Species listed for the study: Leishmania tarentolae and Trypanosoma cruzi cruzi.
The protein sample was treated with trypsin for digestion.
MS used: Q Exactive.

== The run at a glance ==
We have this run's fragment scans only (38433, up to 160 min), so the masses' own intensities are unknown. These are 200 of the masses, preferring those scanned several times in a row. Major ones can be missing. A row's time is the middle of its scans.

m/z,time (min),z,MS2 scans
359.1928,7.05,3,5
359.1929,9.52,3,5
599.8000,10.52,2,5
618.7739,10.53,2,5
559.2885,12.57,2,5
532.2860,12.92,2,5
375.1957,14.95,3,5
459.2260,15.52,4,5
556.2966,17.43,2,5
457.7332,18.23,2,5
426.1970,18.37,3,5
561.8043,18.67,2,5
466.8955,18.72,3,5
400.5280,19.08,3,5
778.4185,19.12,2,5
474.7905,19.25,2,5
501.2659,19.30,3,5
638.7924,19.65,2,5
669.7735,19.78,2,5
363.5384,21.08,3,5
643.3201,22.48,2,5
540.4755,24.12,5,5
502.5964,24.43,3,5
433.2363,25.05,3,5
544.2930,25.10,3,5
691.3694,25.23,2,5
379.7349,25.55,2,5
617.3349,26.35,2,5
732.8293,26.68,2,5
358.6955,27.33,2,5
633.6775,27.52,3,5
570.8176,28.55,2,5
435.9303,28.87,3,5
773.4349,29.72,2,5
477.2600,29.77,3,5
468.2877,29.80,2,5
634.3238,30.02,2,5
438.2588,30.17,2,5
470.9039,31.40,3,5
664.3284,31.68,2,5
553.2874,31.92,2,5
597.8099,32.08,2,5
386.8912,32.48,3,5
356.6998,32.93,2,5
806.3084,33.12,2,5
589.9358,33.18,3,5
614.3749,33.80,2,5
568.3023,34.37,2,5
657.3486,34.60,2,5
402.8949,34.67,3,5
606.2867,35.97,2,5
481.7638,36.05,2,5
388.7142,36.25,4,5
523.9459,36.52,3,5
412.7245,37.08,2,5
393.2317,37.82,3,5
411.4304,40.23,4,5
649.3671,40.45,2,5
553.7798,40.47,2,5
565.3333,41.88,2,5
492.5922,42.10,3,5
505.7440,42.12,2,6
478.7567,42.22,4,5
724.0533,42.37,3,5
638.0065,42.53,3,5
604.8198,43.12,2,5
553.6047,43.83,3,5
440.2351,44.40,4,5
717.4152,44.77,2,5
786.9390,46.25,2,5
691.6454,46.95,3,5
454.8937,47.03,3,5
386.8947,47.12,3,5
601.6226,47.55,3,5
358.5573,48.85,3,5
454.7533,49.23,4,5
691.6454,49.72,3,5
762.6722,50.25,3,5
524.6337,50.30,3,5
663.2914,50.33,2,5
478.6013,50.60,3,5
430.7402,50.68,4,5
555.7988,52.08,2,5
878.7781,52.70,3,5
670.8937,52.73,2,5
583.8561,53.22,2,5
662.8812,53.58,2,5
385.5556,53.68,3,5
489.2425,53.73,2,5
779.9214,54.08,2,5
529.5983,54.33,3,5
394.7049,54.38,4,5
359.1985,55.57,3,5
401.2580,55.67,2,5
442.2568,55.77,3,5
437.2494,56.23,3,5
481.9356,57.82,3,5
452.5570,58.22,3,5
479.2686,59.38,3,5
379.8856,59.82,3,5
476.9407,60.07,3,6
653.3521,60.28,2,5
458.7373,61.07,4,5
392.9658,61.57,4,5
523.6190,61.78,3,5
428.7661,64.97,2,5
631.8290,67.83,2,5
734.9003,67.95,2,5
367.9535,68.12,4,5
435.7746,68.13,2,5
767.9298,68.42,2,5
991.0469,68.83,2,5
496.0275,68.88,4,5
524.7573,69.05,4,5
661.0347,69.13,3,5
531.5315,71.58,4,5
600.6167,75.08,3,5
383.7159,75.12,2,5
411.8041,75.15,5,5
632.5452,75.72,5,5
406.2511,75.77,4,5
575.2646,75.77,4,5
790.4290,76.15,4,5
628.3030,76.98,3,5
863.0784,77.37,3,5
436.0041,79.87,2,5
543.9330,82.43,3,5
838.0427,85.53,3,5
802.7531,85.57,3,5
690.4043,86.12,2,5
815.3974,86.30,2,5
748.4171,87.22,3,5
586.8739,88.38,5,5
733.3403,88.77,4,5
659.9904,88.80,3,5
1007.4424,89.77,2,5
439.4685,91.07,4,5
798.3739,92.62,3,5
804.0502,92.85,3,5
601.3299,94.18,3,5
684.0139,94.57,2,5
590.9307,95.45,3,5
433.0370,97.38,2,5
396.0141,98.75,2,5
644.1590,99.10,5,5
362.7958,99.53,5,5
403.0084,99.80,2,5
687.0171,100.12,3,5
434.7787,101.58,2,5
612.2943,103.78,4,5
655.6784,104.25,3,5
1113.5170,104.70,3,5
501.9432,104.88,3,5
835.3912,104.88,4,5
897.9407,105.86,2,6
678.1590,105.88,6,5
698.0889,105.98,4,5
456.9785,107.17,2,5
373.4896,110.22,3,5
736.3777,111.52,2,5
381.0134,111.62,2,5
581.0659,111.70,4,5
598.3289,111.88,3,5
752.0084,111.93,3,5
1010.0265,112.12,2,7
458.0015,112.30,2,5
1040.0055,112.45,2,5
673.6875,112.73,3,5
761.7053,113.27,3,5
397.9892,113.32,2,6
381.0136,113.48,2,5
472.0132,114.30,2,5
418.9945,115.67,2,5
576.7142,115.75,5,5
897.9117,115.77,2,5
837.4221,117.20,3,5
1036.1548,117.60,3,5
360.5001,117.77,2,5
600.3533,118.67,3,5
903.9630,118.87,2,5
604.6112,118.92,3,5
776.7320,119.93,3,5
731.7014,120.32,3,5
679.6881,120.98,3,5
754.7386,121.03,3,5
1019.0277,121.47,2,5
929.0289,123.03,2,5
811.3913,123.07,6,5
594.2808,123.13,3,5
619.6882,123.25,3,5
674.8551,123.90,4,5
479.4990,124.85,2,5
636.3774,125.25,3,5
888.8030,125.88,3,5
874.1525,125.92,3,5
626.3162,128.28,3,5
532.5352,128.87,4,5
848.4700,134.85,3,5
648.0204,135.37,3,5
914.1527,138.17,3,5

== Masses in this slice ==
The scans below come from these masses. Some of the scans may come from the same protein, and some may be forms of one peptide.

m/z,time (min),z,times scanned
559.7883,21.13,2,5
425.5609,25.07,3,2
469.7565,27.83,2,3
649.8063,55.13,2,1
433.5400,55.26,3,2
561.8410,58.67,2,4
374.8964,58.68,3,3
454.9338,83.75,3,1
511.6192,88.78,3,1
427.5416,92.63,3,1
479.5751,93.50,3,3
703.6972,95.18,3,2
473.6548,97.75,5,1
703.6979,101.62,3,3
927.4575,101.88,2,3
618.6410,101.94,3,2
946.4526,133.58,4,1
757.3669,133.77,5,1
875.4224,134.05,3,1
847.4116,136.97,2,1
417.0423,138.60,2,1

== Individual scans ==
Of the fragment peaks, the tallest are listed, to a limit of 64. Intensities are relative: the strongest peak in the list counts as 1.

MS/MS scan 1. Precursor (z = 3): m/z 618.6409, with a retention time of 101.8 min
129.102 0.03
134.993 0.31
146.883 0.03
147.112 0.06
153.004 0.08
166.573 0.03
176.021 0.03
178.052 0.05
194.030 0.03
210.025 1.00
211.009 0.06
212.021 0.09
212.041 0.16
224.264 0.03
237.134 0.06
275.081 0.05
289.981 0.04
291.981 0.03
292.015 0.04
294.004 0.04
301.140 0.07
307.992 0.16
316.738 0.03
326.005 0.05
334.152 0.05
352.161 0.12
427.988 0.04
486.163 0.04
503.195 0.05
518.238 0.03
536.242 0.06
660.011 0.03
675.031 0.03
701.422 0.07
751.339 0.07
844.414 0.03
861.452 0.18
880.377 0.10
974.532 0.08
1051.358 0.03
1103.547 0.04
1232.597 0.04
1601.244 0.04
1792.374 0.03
Candidates:
- HVDPSTNELC[Carbamidomethyl]NLDLVK (prob. 0.99)
Source protein: Uncharacterized protein (ECC02_002258, A0A7J6YD64, Trypanosoma cruzi)
Fragment ions: y7 = 861.452, b3 = 352.161, b8 = 880.377, y8 = 974.532, y6 = 701.422, b7 = 751.339, b2 = 237.134, b5 = 536.242, y1 = 147.112, int C[Carbamidomethyl]NLD = 503.195, b3-H2O = 334.152, b5-H2O = 518.238, y7-NH3 = 844.414, y1-H2O = 129.102

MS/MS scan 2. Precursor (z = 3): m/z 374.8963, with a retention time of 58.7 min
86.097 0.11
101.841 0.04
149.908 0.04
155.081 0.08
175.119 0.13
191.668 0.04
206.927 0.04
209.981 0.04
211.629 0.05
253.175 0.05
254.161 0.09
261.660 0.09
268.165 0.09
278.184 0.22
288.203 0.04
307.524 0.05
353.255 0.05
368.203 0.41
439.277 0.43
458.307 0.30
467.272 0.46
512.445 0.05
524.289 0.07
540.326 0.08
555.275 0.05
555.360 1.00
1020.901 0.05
Candidates:
- RPNVTPGLIR (prob. 0.99)
Source protein: Uncharacterized protein (ECC02_002258, A0A7J6YD64, Trypanosoma cruzi)
Fragment ions: y5 = 555.360, b4 = 467.272, a4 = 439.277, b3 = 368.203, y4 = 458.307, y5++ = 278.184, y1 = 175.119, imm(L/I) = 86.097, b2 = 254.161, int PGL = 268.165, int PG = 155.081, y2 = 288.203

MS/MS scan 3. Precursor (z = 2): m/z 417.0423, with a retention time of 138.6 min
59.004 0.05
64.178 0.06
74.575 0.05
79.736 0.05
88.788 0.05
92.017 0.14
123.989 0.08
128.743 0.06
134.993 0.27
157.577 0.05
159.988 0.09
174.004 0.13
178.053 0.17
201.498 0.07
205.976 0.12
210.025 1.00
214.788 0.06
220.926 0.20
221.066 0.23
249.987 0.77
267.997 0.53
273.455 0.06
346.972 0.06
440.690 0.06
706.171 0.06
Candidates: unknown

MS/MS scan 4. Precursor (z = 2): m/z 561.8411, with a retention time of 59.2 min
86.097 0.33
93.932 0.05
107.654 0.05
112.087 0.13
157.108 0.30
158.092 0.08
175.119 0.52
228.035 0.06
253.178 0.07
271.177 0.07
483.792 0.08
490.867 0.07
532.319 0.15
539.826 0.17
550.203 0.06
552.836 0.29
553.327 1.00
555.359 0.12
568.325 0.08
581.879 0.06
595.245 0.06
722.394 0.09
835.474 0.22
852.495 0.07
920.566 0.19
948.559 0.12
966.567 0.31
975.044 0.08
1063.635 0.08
Candidates:
- RPNVTPGLIR (prob. 0.99)
Source protein: Uncharacterized protein (ECC02_002258, A0A7J6YD64, Trypanosoma cruzi)
Fragment ions: precursor-NH3++ = 553.327, y1 = 175.119, imm(L/I) = 86.097, y9 = 966.567, y1-H2O = 157.108, precursor-H2O++ = 552.836, b8 = 835.474, a9 = 920.566, imm(R-NH3) = 112.087, b9 = 948.559, y5 = 555.359, b7 = 722.394, y9++ = 483.792, y1-NH3 = 158.092, b5 = 568.325, y8-NH3 = 852.495, y2-NH3 = 271.177

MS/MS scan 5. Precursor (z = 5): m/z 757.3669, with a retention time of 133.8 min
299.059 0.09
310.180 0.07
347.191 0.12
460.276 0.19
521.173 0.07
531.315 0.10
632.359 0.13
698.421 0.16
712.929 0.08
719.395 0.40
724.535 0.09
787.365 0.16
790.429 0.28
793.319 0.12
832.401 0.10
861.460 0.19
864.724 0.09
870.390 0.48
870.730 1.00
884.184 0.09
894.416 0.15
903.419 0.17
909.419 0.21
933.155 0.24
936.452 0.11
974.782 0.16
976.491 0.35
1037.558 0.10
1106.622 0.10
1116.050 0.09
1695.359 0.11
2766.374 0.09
Candidates:
- SYEFHEPLRTQNAEDMKAFQADVVDAASTALAEK (prob. 0.90)
Source protein: Uncharacterized protein (ECC02_002258, A0A7J6YD64, Trypanosoma cruzi)
Fragment ions: b22+++ isotope = 870.730, b22+++ = 870.390, y7 = 719.395, y10 = 976.491, y8 = 790.429, b15++ = 909.419, y4 = 460.276, y9 = 861.460, b23+++ = 903.419, b25+++ = 974.782, b13++ = 787.365, y6 = 632.359, b6 = 793.319, y3 = 347.191, b24+++ = 936.452, y5 = 531.315

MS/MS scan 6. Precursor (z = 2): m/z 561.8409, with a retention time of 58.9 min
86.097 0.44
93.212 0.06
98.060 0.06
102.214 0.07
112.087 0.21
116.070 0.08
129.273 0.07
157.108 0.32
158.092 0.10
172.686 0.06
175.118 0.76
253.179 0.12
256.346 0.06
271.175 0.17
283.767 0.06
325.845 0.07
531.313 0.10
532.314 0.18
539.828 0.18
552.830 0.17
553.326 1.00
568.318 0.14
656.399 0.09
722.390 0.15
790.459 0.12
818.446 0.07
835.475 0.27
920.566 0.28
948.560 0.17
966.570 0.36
The same precursor as scan 4 and at about the same time. The peaks in common include scan 4's b5, b7, b8, b9, y1 and y9.
Candidates:
- RPNVTPGLIR (prob. 0.99)
Source protein: Uncharacterized protein (ECC02_002258, A0A7J6YD64, Trypanosoma cruzi)
Fragment ions: precursor-NH3++ = 553.326, y1 = 175.118, imm(L/I) = 86.097, y9 = 966.570, y1-H2O = 157.108, a9 = 920.566, b8 = 835.475, imm(R-NH3) = 112.087, b9 = 948.560, y2-NH3 = 271.175, precursor-H2O++ = 552.830, b7 = 722.390, b5 = 568.318, y1-NH3 = 158.092, b8-NH3 = 818.446

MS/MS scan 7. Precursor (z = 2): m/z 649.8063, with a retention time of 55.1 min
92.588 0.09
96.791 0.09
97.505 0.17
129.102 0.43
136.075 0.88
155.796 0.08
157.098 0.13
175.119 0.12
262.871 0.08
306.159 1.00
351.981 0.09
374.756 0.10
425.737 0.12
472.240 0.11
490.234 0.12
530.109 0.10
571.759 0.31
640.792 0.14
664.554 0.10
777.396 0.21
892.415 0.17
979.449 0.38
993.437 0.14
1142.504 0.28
Candidates:
- GVYSDEKVDMR (prob. 0.99)
Source protein: Uncharacterized protein (ECC02_002258, A0A7J6YD64, Trypanosoma cruzi)
Fragment ions: y2 = 306.159, imm(Y) = 136.075, a2 = 129.102, y8 = 979.449, y9++ = 571.759, y9 = 1142.504, y6 = 777.396, y7 = 892.415, precursor-H2O++ = 640.792, b9 = 993.437, b2 = 157.098, y1 = 175.119, y8++ = 490.234, int DEKV = 472.240

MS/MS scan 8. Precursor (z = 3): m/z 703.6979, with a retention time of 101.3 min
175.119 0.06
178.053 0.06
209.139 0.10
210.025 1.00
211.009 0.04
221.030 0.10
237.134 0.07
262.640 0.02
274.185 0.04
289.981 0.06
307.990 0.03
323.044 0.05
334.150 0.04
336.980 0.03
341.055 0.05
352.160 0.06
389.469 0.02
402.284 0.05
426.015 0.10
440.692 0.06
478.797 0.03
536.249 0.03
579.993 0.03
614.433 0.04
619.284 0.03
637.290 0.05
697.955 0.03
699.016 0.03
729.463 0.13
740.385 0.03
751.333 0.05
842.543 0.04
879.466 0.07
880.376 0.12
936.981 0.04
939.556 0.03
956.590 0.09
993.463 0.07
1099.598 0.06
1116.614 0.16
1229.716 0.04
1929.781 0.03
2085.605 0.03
Against scan 1, this peptide measures about 255.17 Da heavier. The peaks in common include scan 1's b2, b3, b5, b7 and b8. Shifted by that mass: that scan's y1 to 402.284 (y3 here), y6 to 956.590 (y8 here), y7 to 1116.614 (y9 here), y8 to 1229.716 (y10 here).
Candidates:
- HVDPSTNELC[Carbamidomethyl]NLDLVKVR (prob. 0.99)
Source protein: Uncharacterized protein (ECC02_002258, A0A7J6YD64, Trypanosoma cruzi)
Fragment ions: y9 = 1116.614, y6 = 729.463, b8 = 880.376, a2 = 209.139, y8 = 956.590, b2 = 237.134, y15++ = 879.466, b9 = 993.463, y9-NH3 = 1099.598, b8++ = 440.692, b3 = 352.160, y1 = 175.119, y3 = 402.284, b7 = 751.333, b6 = 637.290, y7 = 842.543, y16++ = 936.981, y10 = 1229.716, y5 = 614.433, b3-H2O = 334.150, y2 = 274.185, y8-NH3 = 939.556, b5 = 536.249, b6-H2O = 619.284, y8++ = 478.797

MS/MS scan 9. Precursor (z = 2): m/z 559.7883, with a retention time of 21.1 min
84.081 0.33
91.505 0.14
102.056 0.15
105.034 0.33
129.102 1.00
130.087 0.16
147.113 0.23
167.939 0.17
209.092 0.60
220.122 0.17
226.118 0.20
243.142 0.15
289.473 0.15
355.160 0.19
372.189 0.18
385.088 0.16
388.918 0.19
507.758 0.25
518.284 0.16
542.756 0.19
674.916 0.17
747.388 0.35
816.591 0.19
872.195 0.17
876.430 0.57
Candidates:
- NKETGALEEK (prob. 0.90)
Source protein: Uncharacterized protein (ECC02_002258, A0A7J6YD64, Trypanosoma cruzi)
Fragment ions: y1-H2O = 129.102, y8 = 876.430, y7 = 747.388, imm(K-NH3) = 84.081, y1 = 147.113, b2-NH3 = 226.118, b3-NH3 = 355.160, b3 = 372.189, y1-NH3 = 130.087, y4 = 518.284, b2 = 243.142, imm(E) = 102.056

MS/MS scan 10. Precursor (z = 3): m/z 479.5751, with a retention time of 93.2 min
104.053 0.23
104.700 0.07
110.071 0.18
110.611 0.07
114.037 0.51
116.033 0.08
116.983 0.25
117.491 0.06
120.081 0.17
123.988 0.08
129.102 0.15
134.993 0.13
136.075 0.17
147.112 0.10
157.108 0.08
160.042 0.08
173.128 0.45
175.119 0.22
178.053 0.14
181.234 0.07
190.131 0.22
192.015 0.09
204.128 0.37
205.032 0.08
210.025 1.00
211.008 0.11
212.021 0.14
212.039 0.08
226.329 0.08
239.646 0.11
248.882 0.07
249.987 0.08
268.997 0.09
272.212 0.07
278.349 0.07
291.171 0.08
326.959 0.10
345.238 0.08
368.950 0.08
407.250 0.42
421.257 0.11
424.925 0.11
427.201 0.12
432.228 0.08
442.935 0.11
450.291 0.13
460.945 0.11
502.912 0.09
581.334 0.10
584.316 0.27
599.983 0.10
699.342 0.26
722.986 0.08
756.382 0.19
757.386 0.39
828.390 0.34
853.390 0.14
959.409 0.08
Candidates:
- RLHAMEDYFVR (prob. 0.99)
Source protein: Uncharacterized protein (ECC02_002258, A0A7J6YD64, Trypanosoma cruzi)
Fragment ions: b3 = 407.250, b3++ = 204.128, y6 = 828.390, y4 = 584.316, y5 = 699.342, imm(M) = 104.053, y1 = 175.119, imm(H) = 110.071, imm(Y) = 136.075, imm(F) = 120.081, b7 = 853.390, b7++ = 427.201, y3 = 421.257, b4++ = 239.646, y1-H2O = 157.108

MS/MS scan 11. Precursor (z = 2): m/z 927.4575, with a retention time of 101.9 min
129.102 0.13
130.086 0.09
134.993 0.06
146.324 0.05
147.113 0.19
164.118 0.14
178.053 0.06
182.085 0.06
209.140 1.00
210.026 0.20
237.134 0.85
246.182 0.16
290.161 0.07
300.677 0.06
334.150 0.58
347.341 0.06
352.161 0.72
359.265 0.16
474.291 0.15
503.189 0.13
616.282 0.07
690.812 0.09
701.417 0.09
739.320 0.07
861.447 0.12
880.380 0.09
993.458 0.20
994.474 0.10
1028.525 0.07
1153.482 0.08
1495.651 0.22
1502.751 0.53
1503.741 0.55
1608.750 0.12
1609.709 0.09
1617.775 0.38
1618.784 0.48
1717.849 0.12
The same neutral mass as scan 1, at another charge and at about the same time. The peaks in common include that scan's b2, b3, b8, y1, y6 and y7.
Candidates:
- HVDPSTNELC[Carbamidomethyl]NLDLVK (prob. 0.99)
Source protein: Uncharacterized protein (ECC02_002258, A0A7J6YD64, Trypanosoma cruzi)
Fragment ions: a2 = 209.140, b2 = 237.134, b3 = 352.161, b3-H2O = 334.150, y13 isotope = 1503.741, y13 = 1502.751, y14 isotope = 1618.784, y14 = 1617.775, b13 = 1495.651, b9 = 993.458, y1 = 147.113, y2 = 246.182, y3 = 359.265, y4 = 474.291, y1-H2O = 129.102, int C[Carbamidomethyl]NLD = 503.189, y7 = 861.447, b8 = 880.380, b12++ = 690.812, y6 = 701.417, y1-NH3 = 130.086, b10 = 1153.482, b13-H2O++ = 739.320

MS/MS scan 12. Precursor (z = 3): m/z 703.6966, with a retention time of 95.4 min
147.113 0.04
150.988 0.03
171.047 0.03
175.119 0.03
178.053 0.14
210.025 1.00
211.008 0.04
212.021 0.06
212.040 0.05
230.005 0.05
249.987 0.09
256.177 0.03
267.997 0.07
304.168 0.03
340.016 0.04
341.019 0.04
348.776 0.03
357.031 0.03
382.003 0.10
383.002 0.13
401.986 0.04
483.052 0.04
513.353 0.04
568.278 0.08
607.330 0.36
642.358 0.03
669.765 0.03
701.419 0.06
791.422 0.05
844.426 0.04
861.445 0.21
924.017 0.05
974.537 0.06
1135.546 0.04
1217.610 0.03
Against scan 1, the neutral mass is about 255.17 Da heavier. Recurring here: scan 1's y1, y6, y7 and y8. Moved by the same mass: that scan's b3 to 607.330 (b5 here), b5 to 791.422 (b7 here), b8 to 1135.546 (b10 here).
Candidates:
- VRHVDPSTNELC[Carbamidomethyl]NLDLVK (prob. 0.90)
Source protein: Uncharacterized protein (ECC02_002258, A0A7J6YD64, Trypanosoma cruzi)
Fragment ions: b5 = 607.330, y7 = 861.445, b10++ = 568.278, y8 = 974.537, y6 = 701.419, b7 = 791.422, b10 = 1135.546, y1 = 147.113, y7-NH3 = 844.426, y10 = 1217.610, b5++ = 304.168, b2 = 256.177

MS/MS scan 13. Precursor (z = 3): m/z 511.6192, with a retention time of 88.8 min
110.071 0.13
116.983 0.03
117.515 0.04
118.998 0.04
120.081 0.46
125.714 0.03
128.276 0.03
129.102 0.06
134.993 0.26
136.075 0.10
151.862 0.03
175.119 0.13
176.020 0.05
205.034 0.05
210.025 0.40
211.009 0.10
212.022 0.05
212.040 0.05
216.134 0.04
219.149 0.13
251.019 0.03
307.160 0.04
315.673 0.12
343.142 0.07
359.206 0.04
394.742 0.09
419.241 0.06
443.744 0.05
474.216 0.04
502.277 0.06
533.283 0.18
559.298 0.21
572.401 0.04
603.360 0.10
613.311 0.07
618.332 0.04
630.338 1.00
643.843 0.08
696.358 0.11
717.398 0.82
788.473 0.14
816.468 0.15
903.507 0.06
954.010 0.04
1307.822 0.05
Candidates:
- VLRAYNVSPNMLR (prob. 0.99)
Source protein: Uncharacterized protein (ECC02_002258, A0A7J6YD64, Trypanosoma cruzi)
Fragment ions: y5 = 630.338, b6 = 717.398, y4 = 533.283, b7 = 816.468, a7 = 788.473, y1 = 175.119, y5++ = 315.673, b5 = 603.360, imm(Y) = 136.075, int PNM = 343.142, y5-NH3 = 613.311, b8 = 903.507, y3 = 419.241, b8-NH3++ = 443.744, b6++ = 359.206, y5-NH3++ = 307.160

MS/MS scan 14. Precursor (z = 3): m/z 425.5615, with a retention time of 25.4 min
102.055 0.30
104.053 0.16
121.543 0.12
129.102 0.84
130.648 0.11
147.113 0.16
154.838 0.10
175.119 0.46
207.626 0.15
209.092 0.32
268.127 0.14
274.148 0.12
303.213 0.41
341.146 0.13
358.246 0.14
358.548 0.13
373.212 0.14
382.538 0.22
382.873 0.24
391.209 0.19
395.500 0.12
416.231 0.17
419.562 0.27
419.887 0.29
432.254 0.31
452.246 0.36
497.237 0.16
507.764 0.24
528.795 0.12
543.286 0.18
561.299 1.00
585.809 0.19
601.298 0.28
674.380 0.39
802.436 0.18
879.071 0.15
Candidates:
- NKETGALEEKR (prob. 0.98)
Source protein: Uncharacterized protein (ECC02_002258, A0A7J6YD64, Trypanosoma cruzi)
Fragment ions: y4 = 561.299, y1 = 175.119, y2 = 303.213, y5 = 674.380, y8++ = 452.246, y3 = 432.254, imm(E) = 102.055, precursor-NH3+++ = 419.887, b6 = 601.298, precursor-H2O+++ = 419.562, y9-H2O++ = 507.764, y4-H2O = 543.286, y7 = 802.436, y3-H2O++ = 207.626, y6++ = 373.212

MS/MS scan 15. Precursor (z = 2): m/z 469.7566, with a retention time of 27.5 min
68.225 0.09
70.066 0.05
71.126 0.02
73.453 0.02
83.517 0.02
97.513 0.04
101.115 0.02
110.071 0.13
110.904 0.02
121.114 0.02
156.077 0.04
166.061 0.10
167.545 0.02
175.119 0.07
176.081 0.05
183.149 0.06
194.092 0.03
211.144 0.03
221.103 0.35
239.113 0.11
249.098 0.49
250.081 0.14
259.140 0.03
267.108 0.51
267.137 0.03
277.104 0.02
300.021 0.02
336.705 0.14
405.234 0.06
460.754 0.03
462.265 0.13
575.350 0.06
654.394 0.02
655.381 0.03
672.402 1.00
Candidates:
- EHPISVTR (prob. 0.99)
Source protein: Uncharacterized protein (ECC02_002258, A0A7J6YD64, Trypanosoma cruzi)
Fragment ions: y6 = 672.402, b2 = 267.108, b2-H2O = 249.098, y6++ = 336.705, y4 = 462.265, imm(H) = 110.071, a2 = 239.113, y1 = 175.119, int PI-CO = 183.149, y7++ = 405.234, y5 = 575.350, imm(P) = 70.066, precursor-H2O++ = 460.754, y6-NH3 = 655.381, int PI = 211.144, y2-NH3 = 259.140, y6-H2O = 654.394

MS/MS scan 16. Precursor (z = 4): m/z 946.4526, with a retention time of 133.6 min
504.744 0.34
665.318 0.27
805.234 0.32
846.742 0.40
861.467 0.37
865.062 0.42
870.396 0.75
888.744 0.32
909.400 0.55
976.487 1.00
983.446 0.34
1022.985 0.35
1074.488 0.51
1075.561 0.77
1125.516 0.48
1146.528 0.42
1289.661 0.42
Same neutral mass as scan 5, in a different charge state and at about the same time. Recurring here: scan 5's b15++, b22+++, y9 and y10.
Candidates:
- SYEFHEPLRTQNAEDMKAFQADVVDAASTALAEK (prob. 0.60)
Source protein: Uncharacterized protein (ECC02_002258, A0A7J6YD64, Trypanosoma cruzi), if the peptide is right
Fragment ions: y10 = 976.487, y11 = 1075.561, b22+++ = 870.396, b15++ = 909.400, b18++ = 1074.488, y13 = 1289.661, y9 = 861.467

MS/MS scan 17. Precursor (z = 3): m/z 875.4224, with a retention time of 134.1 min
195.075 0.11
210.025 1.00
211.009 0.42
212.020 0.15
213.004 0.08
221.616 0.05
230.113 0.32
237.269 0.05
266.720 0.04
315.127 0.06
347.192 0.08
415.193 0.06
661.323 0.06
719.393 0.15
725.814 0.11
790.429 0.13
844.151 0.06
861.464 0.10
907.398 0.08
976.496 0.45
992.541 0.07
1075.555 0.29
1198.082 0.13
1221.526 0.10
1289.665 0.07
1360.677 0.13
Against scan 5, this peptide measures about 1158.55 Da lighter. Shared peaks include scan 5's y3, y7, y8, y9 and y10.
Candidates:
- TQNAEDMKAFQADVVDAASTALAEK (prob. 0.90)
Source protein: Uncharacterized protein (ECC02_002258, A0A7J6YD64, Trypanosoma cruzi)
Fragment ions: y10 = 976.496, b2 = 230.113, y11 = 1075.555, y7 = 719.393, y14 = 1360.677, y8 = 790.429, y23++ = 1198.082, b13++ = 725.814, y9 = 861.464, y3 = 347.192, y13 = 1289.665, b4 = 415.193, int NAE = 315.127

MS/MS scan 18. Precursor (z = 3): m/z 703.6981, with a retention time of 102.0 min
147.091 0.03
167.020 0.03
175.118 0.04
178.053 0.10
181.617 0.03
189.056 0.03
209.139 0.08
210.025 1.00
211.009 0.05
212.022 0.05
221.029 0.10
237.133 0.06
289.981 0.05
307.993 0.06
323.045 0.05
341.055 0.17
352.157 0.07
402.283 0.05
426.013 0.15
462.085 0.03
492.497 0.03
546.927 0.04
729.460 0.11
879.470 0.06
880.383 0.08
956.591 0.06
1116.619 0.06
Same precursor as scan 8. Shared peaks include scan 8's b3, b8, y1, y3, y6, y8, y9 and y15++.
Candidates:
- HVDPSTNELC[Carbamidomethyl]NLDLVKVR (prob. 0.90)
Source protein: Uncharacterized protein (ECC02_002258, A0A7J6YD64, Trypanosoma cruzi)
Fragment ions: y6 = 729.460, b8 = 880.383, a2 = 209.139, b3 = 352.157, y15++ = 879.470, y9 = 1116.619, y8 = 956.591, b2 = 237.133, y3 = 402.283, y1 = 175.118

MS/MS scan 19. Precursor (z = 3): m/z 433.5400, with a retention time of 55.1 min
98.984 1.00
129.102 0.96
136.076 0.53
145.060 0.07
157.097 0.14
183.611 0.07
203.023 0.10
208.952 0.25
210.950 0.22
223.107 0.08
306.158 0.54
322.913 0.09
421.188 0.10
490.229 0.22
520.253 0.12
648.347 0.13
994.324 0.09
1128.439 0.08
Same neutral mass as scan 7, in a different charge state and at about the same time. Shared peaks include scan 7's b2, y2 and y8++.
Candidates:
- GVYSDEKVDMR (prob. 0.99)
Source protein: Uncharacterized protein (ECC02_002258, A0A7J6YD64, Trypanosoma cruzi)
Fragment ions: a2 = 129.102, y2 = 306.158, imm(Y) = 136.076, y8++ = 490.229, b2 = 157.097, y5 = 648.347, y4 = 520.253, y3 = 421.188

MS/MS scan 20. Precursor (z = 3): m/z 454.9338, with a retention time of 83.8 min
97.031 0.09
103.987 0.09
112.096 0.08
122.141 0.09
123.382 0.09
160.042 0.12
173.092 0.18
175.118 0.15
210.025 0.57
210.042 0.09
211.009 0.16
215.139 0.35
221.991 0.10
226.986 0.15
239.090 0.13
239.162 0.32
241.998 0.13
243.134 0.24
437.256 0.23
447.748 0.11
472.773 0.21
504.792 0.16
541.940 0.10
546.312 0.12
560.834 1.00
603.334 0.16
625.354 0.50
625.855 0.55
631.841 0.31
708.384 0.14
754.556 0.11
Candidates:
- LELLESIRHPR (prob. 0.99)
Source protein: Uncharacterized protein (ECC02_002258, A0A7J6YD64, Trypanosoma cruzi)
Fragment ions: y9++ = 560.834, y10++ isotope = 625.855, y10++ = 625.354, a2 = 215.139, b2 = 243.134, y1 = 175.118, b9++ = 546.312, y7++ = 447.748

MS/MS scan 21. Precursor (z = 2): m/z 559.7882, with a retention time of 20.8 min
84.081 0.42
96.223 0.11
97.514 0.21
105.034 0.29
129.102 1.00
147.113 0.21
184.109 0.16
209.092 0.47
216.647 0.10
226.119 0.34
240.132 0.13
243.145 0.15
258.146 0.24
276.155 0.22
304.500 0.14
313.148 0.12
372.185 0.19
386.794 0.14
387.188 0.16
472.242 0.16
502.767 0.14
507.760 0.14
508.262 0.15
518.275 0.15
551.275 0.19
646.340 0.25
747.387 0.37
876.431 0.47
Same precursor as scan 9 and at about the same time. Recurring here: scan 9's b2, b3, y1, y7 and y8.
Candidates:
- NKETGALEEK (prob. 0.99)
Source protein: Uncharacterized protein (ECC02_002258, A0A7J6YD64, Trypanosoma cruzi)
Fragment ions: y1-H2O = 129.102, y8 = 876.431, imm(K-NH3) = 84.081, y7 = 747.387, b2-NH3 = 226.119, y6 = 646.340, y2-H2O = 258.146, y2 = 276.155, y1 = 147.113, precursor-NH3++ = 551.275, b3 = 372.185, y3-H2O = 387.188, b2 = 243.145, y9++ = 502.767

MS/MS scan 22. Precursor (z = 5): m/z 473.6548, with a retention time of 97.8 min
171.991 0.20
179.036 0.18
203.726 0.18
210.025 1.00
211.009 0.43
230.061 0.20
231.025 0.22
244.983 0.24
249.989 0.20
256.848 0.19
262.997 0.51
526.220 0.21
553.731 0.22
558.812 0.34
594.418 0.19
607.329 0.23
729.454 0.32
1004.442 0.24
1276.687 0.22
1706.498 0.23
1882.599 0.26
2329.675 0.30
Candidates:
- VRHVDPSTNELC[Carbamidomethyl]NLDLVKVR (prob. 0.60)
Source protein: Uncharacterized protein (ECC02_002258, A0A7J6YD64, Trypanosoma cruzi), if the peptide is right
Fragment ions: y9++ = 558.812, y6 = 729.454, b5 = 607.329

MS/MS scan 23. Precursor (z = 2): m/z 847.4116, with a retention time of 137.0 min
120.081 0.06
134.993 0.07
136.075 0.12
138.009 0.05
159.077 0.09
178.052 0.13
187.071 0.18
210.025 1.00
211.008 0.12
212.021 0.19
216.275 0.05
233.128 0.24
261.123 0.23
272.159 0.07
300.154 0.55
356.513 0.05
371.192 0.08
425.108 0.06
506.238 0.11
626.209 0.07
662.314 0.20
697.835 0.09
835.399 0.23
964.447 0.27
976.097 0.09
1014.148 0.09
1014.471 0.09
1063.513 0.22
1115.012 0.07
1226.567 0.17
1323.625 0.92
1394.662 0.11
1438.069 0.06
Candidates:
- DALAPYVESIEAEMR (prob. 0.99)
Source protein: Uncharacterized protein (ECC02_002258, A0A7J6YD64, Trypanosoma cruzi)
Fragment ions: y11 = 1323.625, b3 = 300.154, y8 = 964.447, int PY-CO = 233.128, int PY = 261.123, y7 = 835.399, y9 = 1063.513, y11++ = 662.314, b2 = 187.071, y10 = 1226.567, imm(Y) = 136.075, y4 = 506.238, y12 = 1394.662, y12++ = 697.835, a2 = 159.077, b4 = 371.192, a3 = 272.159

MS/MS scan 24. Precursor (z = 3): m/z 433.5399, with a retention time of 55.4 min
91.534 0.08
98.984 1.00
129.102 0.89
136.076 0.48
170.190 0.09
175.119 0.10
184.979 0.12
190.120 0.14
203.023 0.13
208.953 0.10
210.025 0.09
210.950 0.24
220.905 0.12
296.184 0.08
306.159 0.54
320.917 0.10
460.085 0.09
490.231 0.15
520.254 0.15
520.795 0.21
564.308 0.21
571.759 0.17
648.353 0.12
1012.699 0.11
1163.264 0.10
The same neutral mass as scan 7, at another charge and at about the same time. Shared peaks include scan 7's y1, y2, y8++ and y9++.
Candidates:
- GVYSDEKVDMR (prob. 0.99)
Source protein: Uncharacterized protein (ECC02_002258, A0A7J6YD64, Trypanosoma cruzi)
Fragment ions: a2 = 129.102, y2 = 306.159, imm(Y) = 136.076, y9++ = 571.759, y4 = 520.254, y8++ = 490.231, y5 = 648.353, y1 = 175.119

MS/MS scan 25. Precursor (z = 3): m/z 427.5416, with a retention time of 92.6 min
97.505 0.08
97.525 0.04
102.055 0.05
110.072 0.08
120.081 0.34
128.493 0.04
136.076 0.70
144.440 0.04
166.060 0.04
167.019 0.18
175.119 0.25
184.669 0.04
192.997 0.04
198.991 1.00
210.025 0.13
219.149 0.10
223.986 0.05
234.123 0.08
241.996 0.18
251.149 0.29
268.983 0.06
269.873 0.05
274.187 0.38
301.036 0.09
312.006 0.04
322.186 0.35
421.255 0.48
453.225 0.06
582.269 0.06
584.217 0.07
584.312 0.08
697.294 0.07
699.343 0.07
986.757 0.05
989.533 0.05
Compared with scan 10, the neutral mass is about 156.10 Da lighter. The peaks in common include scan 10's y1, y3, y4 and y5. Moved by the same mass: that scan's b3 to 251.149 (b2 here), b7 to 697.294 (b6 here).
Candidates:
- LHAMEDYFVR (prob. 0.99)
Source protein: Uncharacterized protein (ECC02_002258, A0A7J6YD64, Trypanosoma cruzi)
Fragment ions: imm(Y) = 136.076, y3 = 421.255, y2 = 274.187, b3 = 322.186, imm(F) = 120.081, b2 = 251.149, y1 = 175.119, y4 = 584.312, imm(H) = 110.072, y5 = 699.343, b6 = 697.294, b4 = 453.225, b5 = 582.269, imm(E) = 102.055

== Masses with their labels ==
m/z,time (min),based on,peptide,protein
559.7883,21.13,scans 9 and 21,NKETGALEEK,Uncharacterized protein (A0A7J6YD64)
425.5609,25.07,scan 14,NKETGALEEKR,Uncharacterized protein (A0A7J6YD64)
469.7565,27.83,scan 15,EHPISVTR,Uncharacterized protein (A0A7J6YD64)
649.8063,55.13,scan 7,GVYSDEKVDMR,Uncharacterized protein (A0A7J6YD64)
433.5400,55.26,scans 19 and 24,GVYSDEKVDMR,Uncharacterized protein (A0A7J6YD64)
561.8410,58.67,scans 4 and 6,RPNVTPGLIR,Uncharacterized protein (A0A7J6YD64)
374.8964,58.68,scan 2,RPNVTPGLIR,Uncharacterized protein (A0A7J6YD64)
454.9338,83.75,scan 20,LELLESIRHPR,Uncharacterized protein (A0A7J6YD64)
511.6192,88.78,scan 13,VLRAYNVSPNMLR,Uncharacterized protein (A0A7J6YD64)
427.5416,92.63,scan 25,LHAMEDYFVR,Uncharacterized protein (A0A7J6YD64)
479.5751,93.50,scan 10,RLHAMEDYFVR,Uncharacterized protein (A0A7J6YD64)
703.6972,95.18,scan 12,VRHVDPSTNELC[Carbamidomethyl]NLDLVK,Uncharacterized protein (A0A7J6YD64)
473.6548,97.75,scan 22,VRHVDPSTNELC[Carbamidomethyl]NLDLVKVR (uncertain),"Uncharacterized protein (A0A7J6YD64), if the peptide is right"
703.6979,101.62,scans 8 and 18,HVDPSTNELC[Carbamidomethyl]NLDLVKVR,Uncharacterized protein (A0A7J6YD64)
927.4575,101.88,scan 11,HVDPSTNELC[Carbamidomethyl]NLDLVK,Uncharacterized protein (A0A7J6YD64)
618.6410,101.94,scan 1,HVDPSTNELC[Carbamidomethyl]NLDLVK,Uncharacterized protein (A0A7J6YD64)
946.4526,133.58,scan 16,SYEFHEPLRTQNAEDMKAFQADVVDAASTALAEK (uncertain),"Uncharacterized protein (A0A7J6YD64), if the peptide is right"
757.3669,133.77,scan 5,SYEFHEPLRTQNAEDMKAFQADVVDAASTALAEK,Uncharacterized protein (A0A7J6YD64)
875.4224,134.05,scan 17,TQNAEDMKAFQADVVDAASTALAEK,Uncharacterized protein (A0A7J6YD64)
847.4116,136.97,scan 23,DALAPYVESIEAEMR,Uncharacterized protein (A0A7J6YD64)
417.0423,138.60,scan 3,unassigned,-

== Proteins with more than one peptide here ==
- Scans 1, 2, 4, 5, 6, 7, 8, 9, 10, 11, 12, 13, 14, 15, 17, 18, 19, 20, 21, 23, 24 and 25: 15 peptides of Uncharacterized protein (ECC02_002258, A0A7J6YD64, Trypanosoma cruzi). These scans cover residues 18-51, 56-66, 167-205, 255-265, 270-303 and 318-332 of its 377 residues. Scans 16 and 22 may belong here too.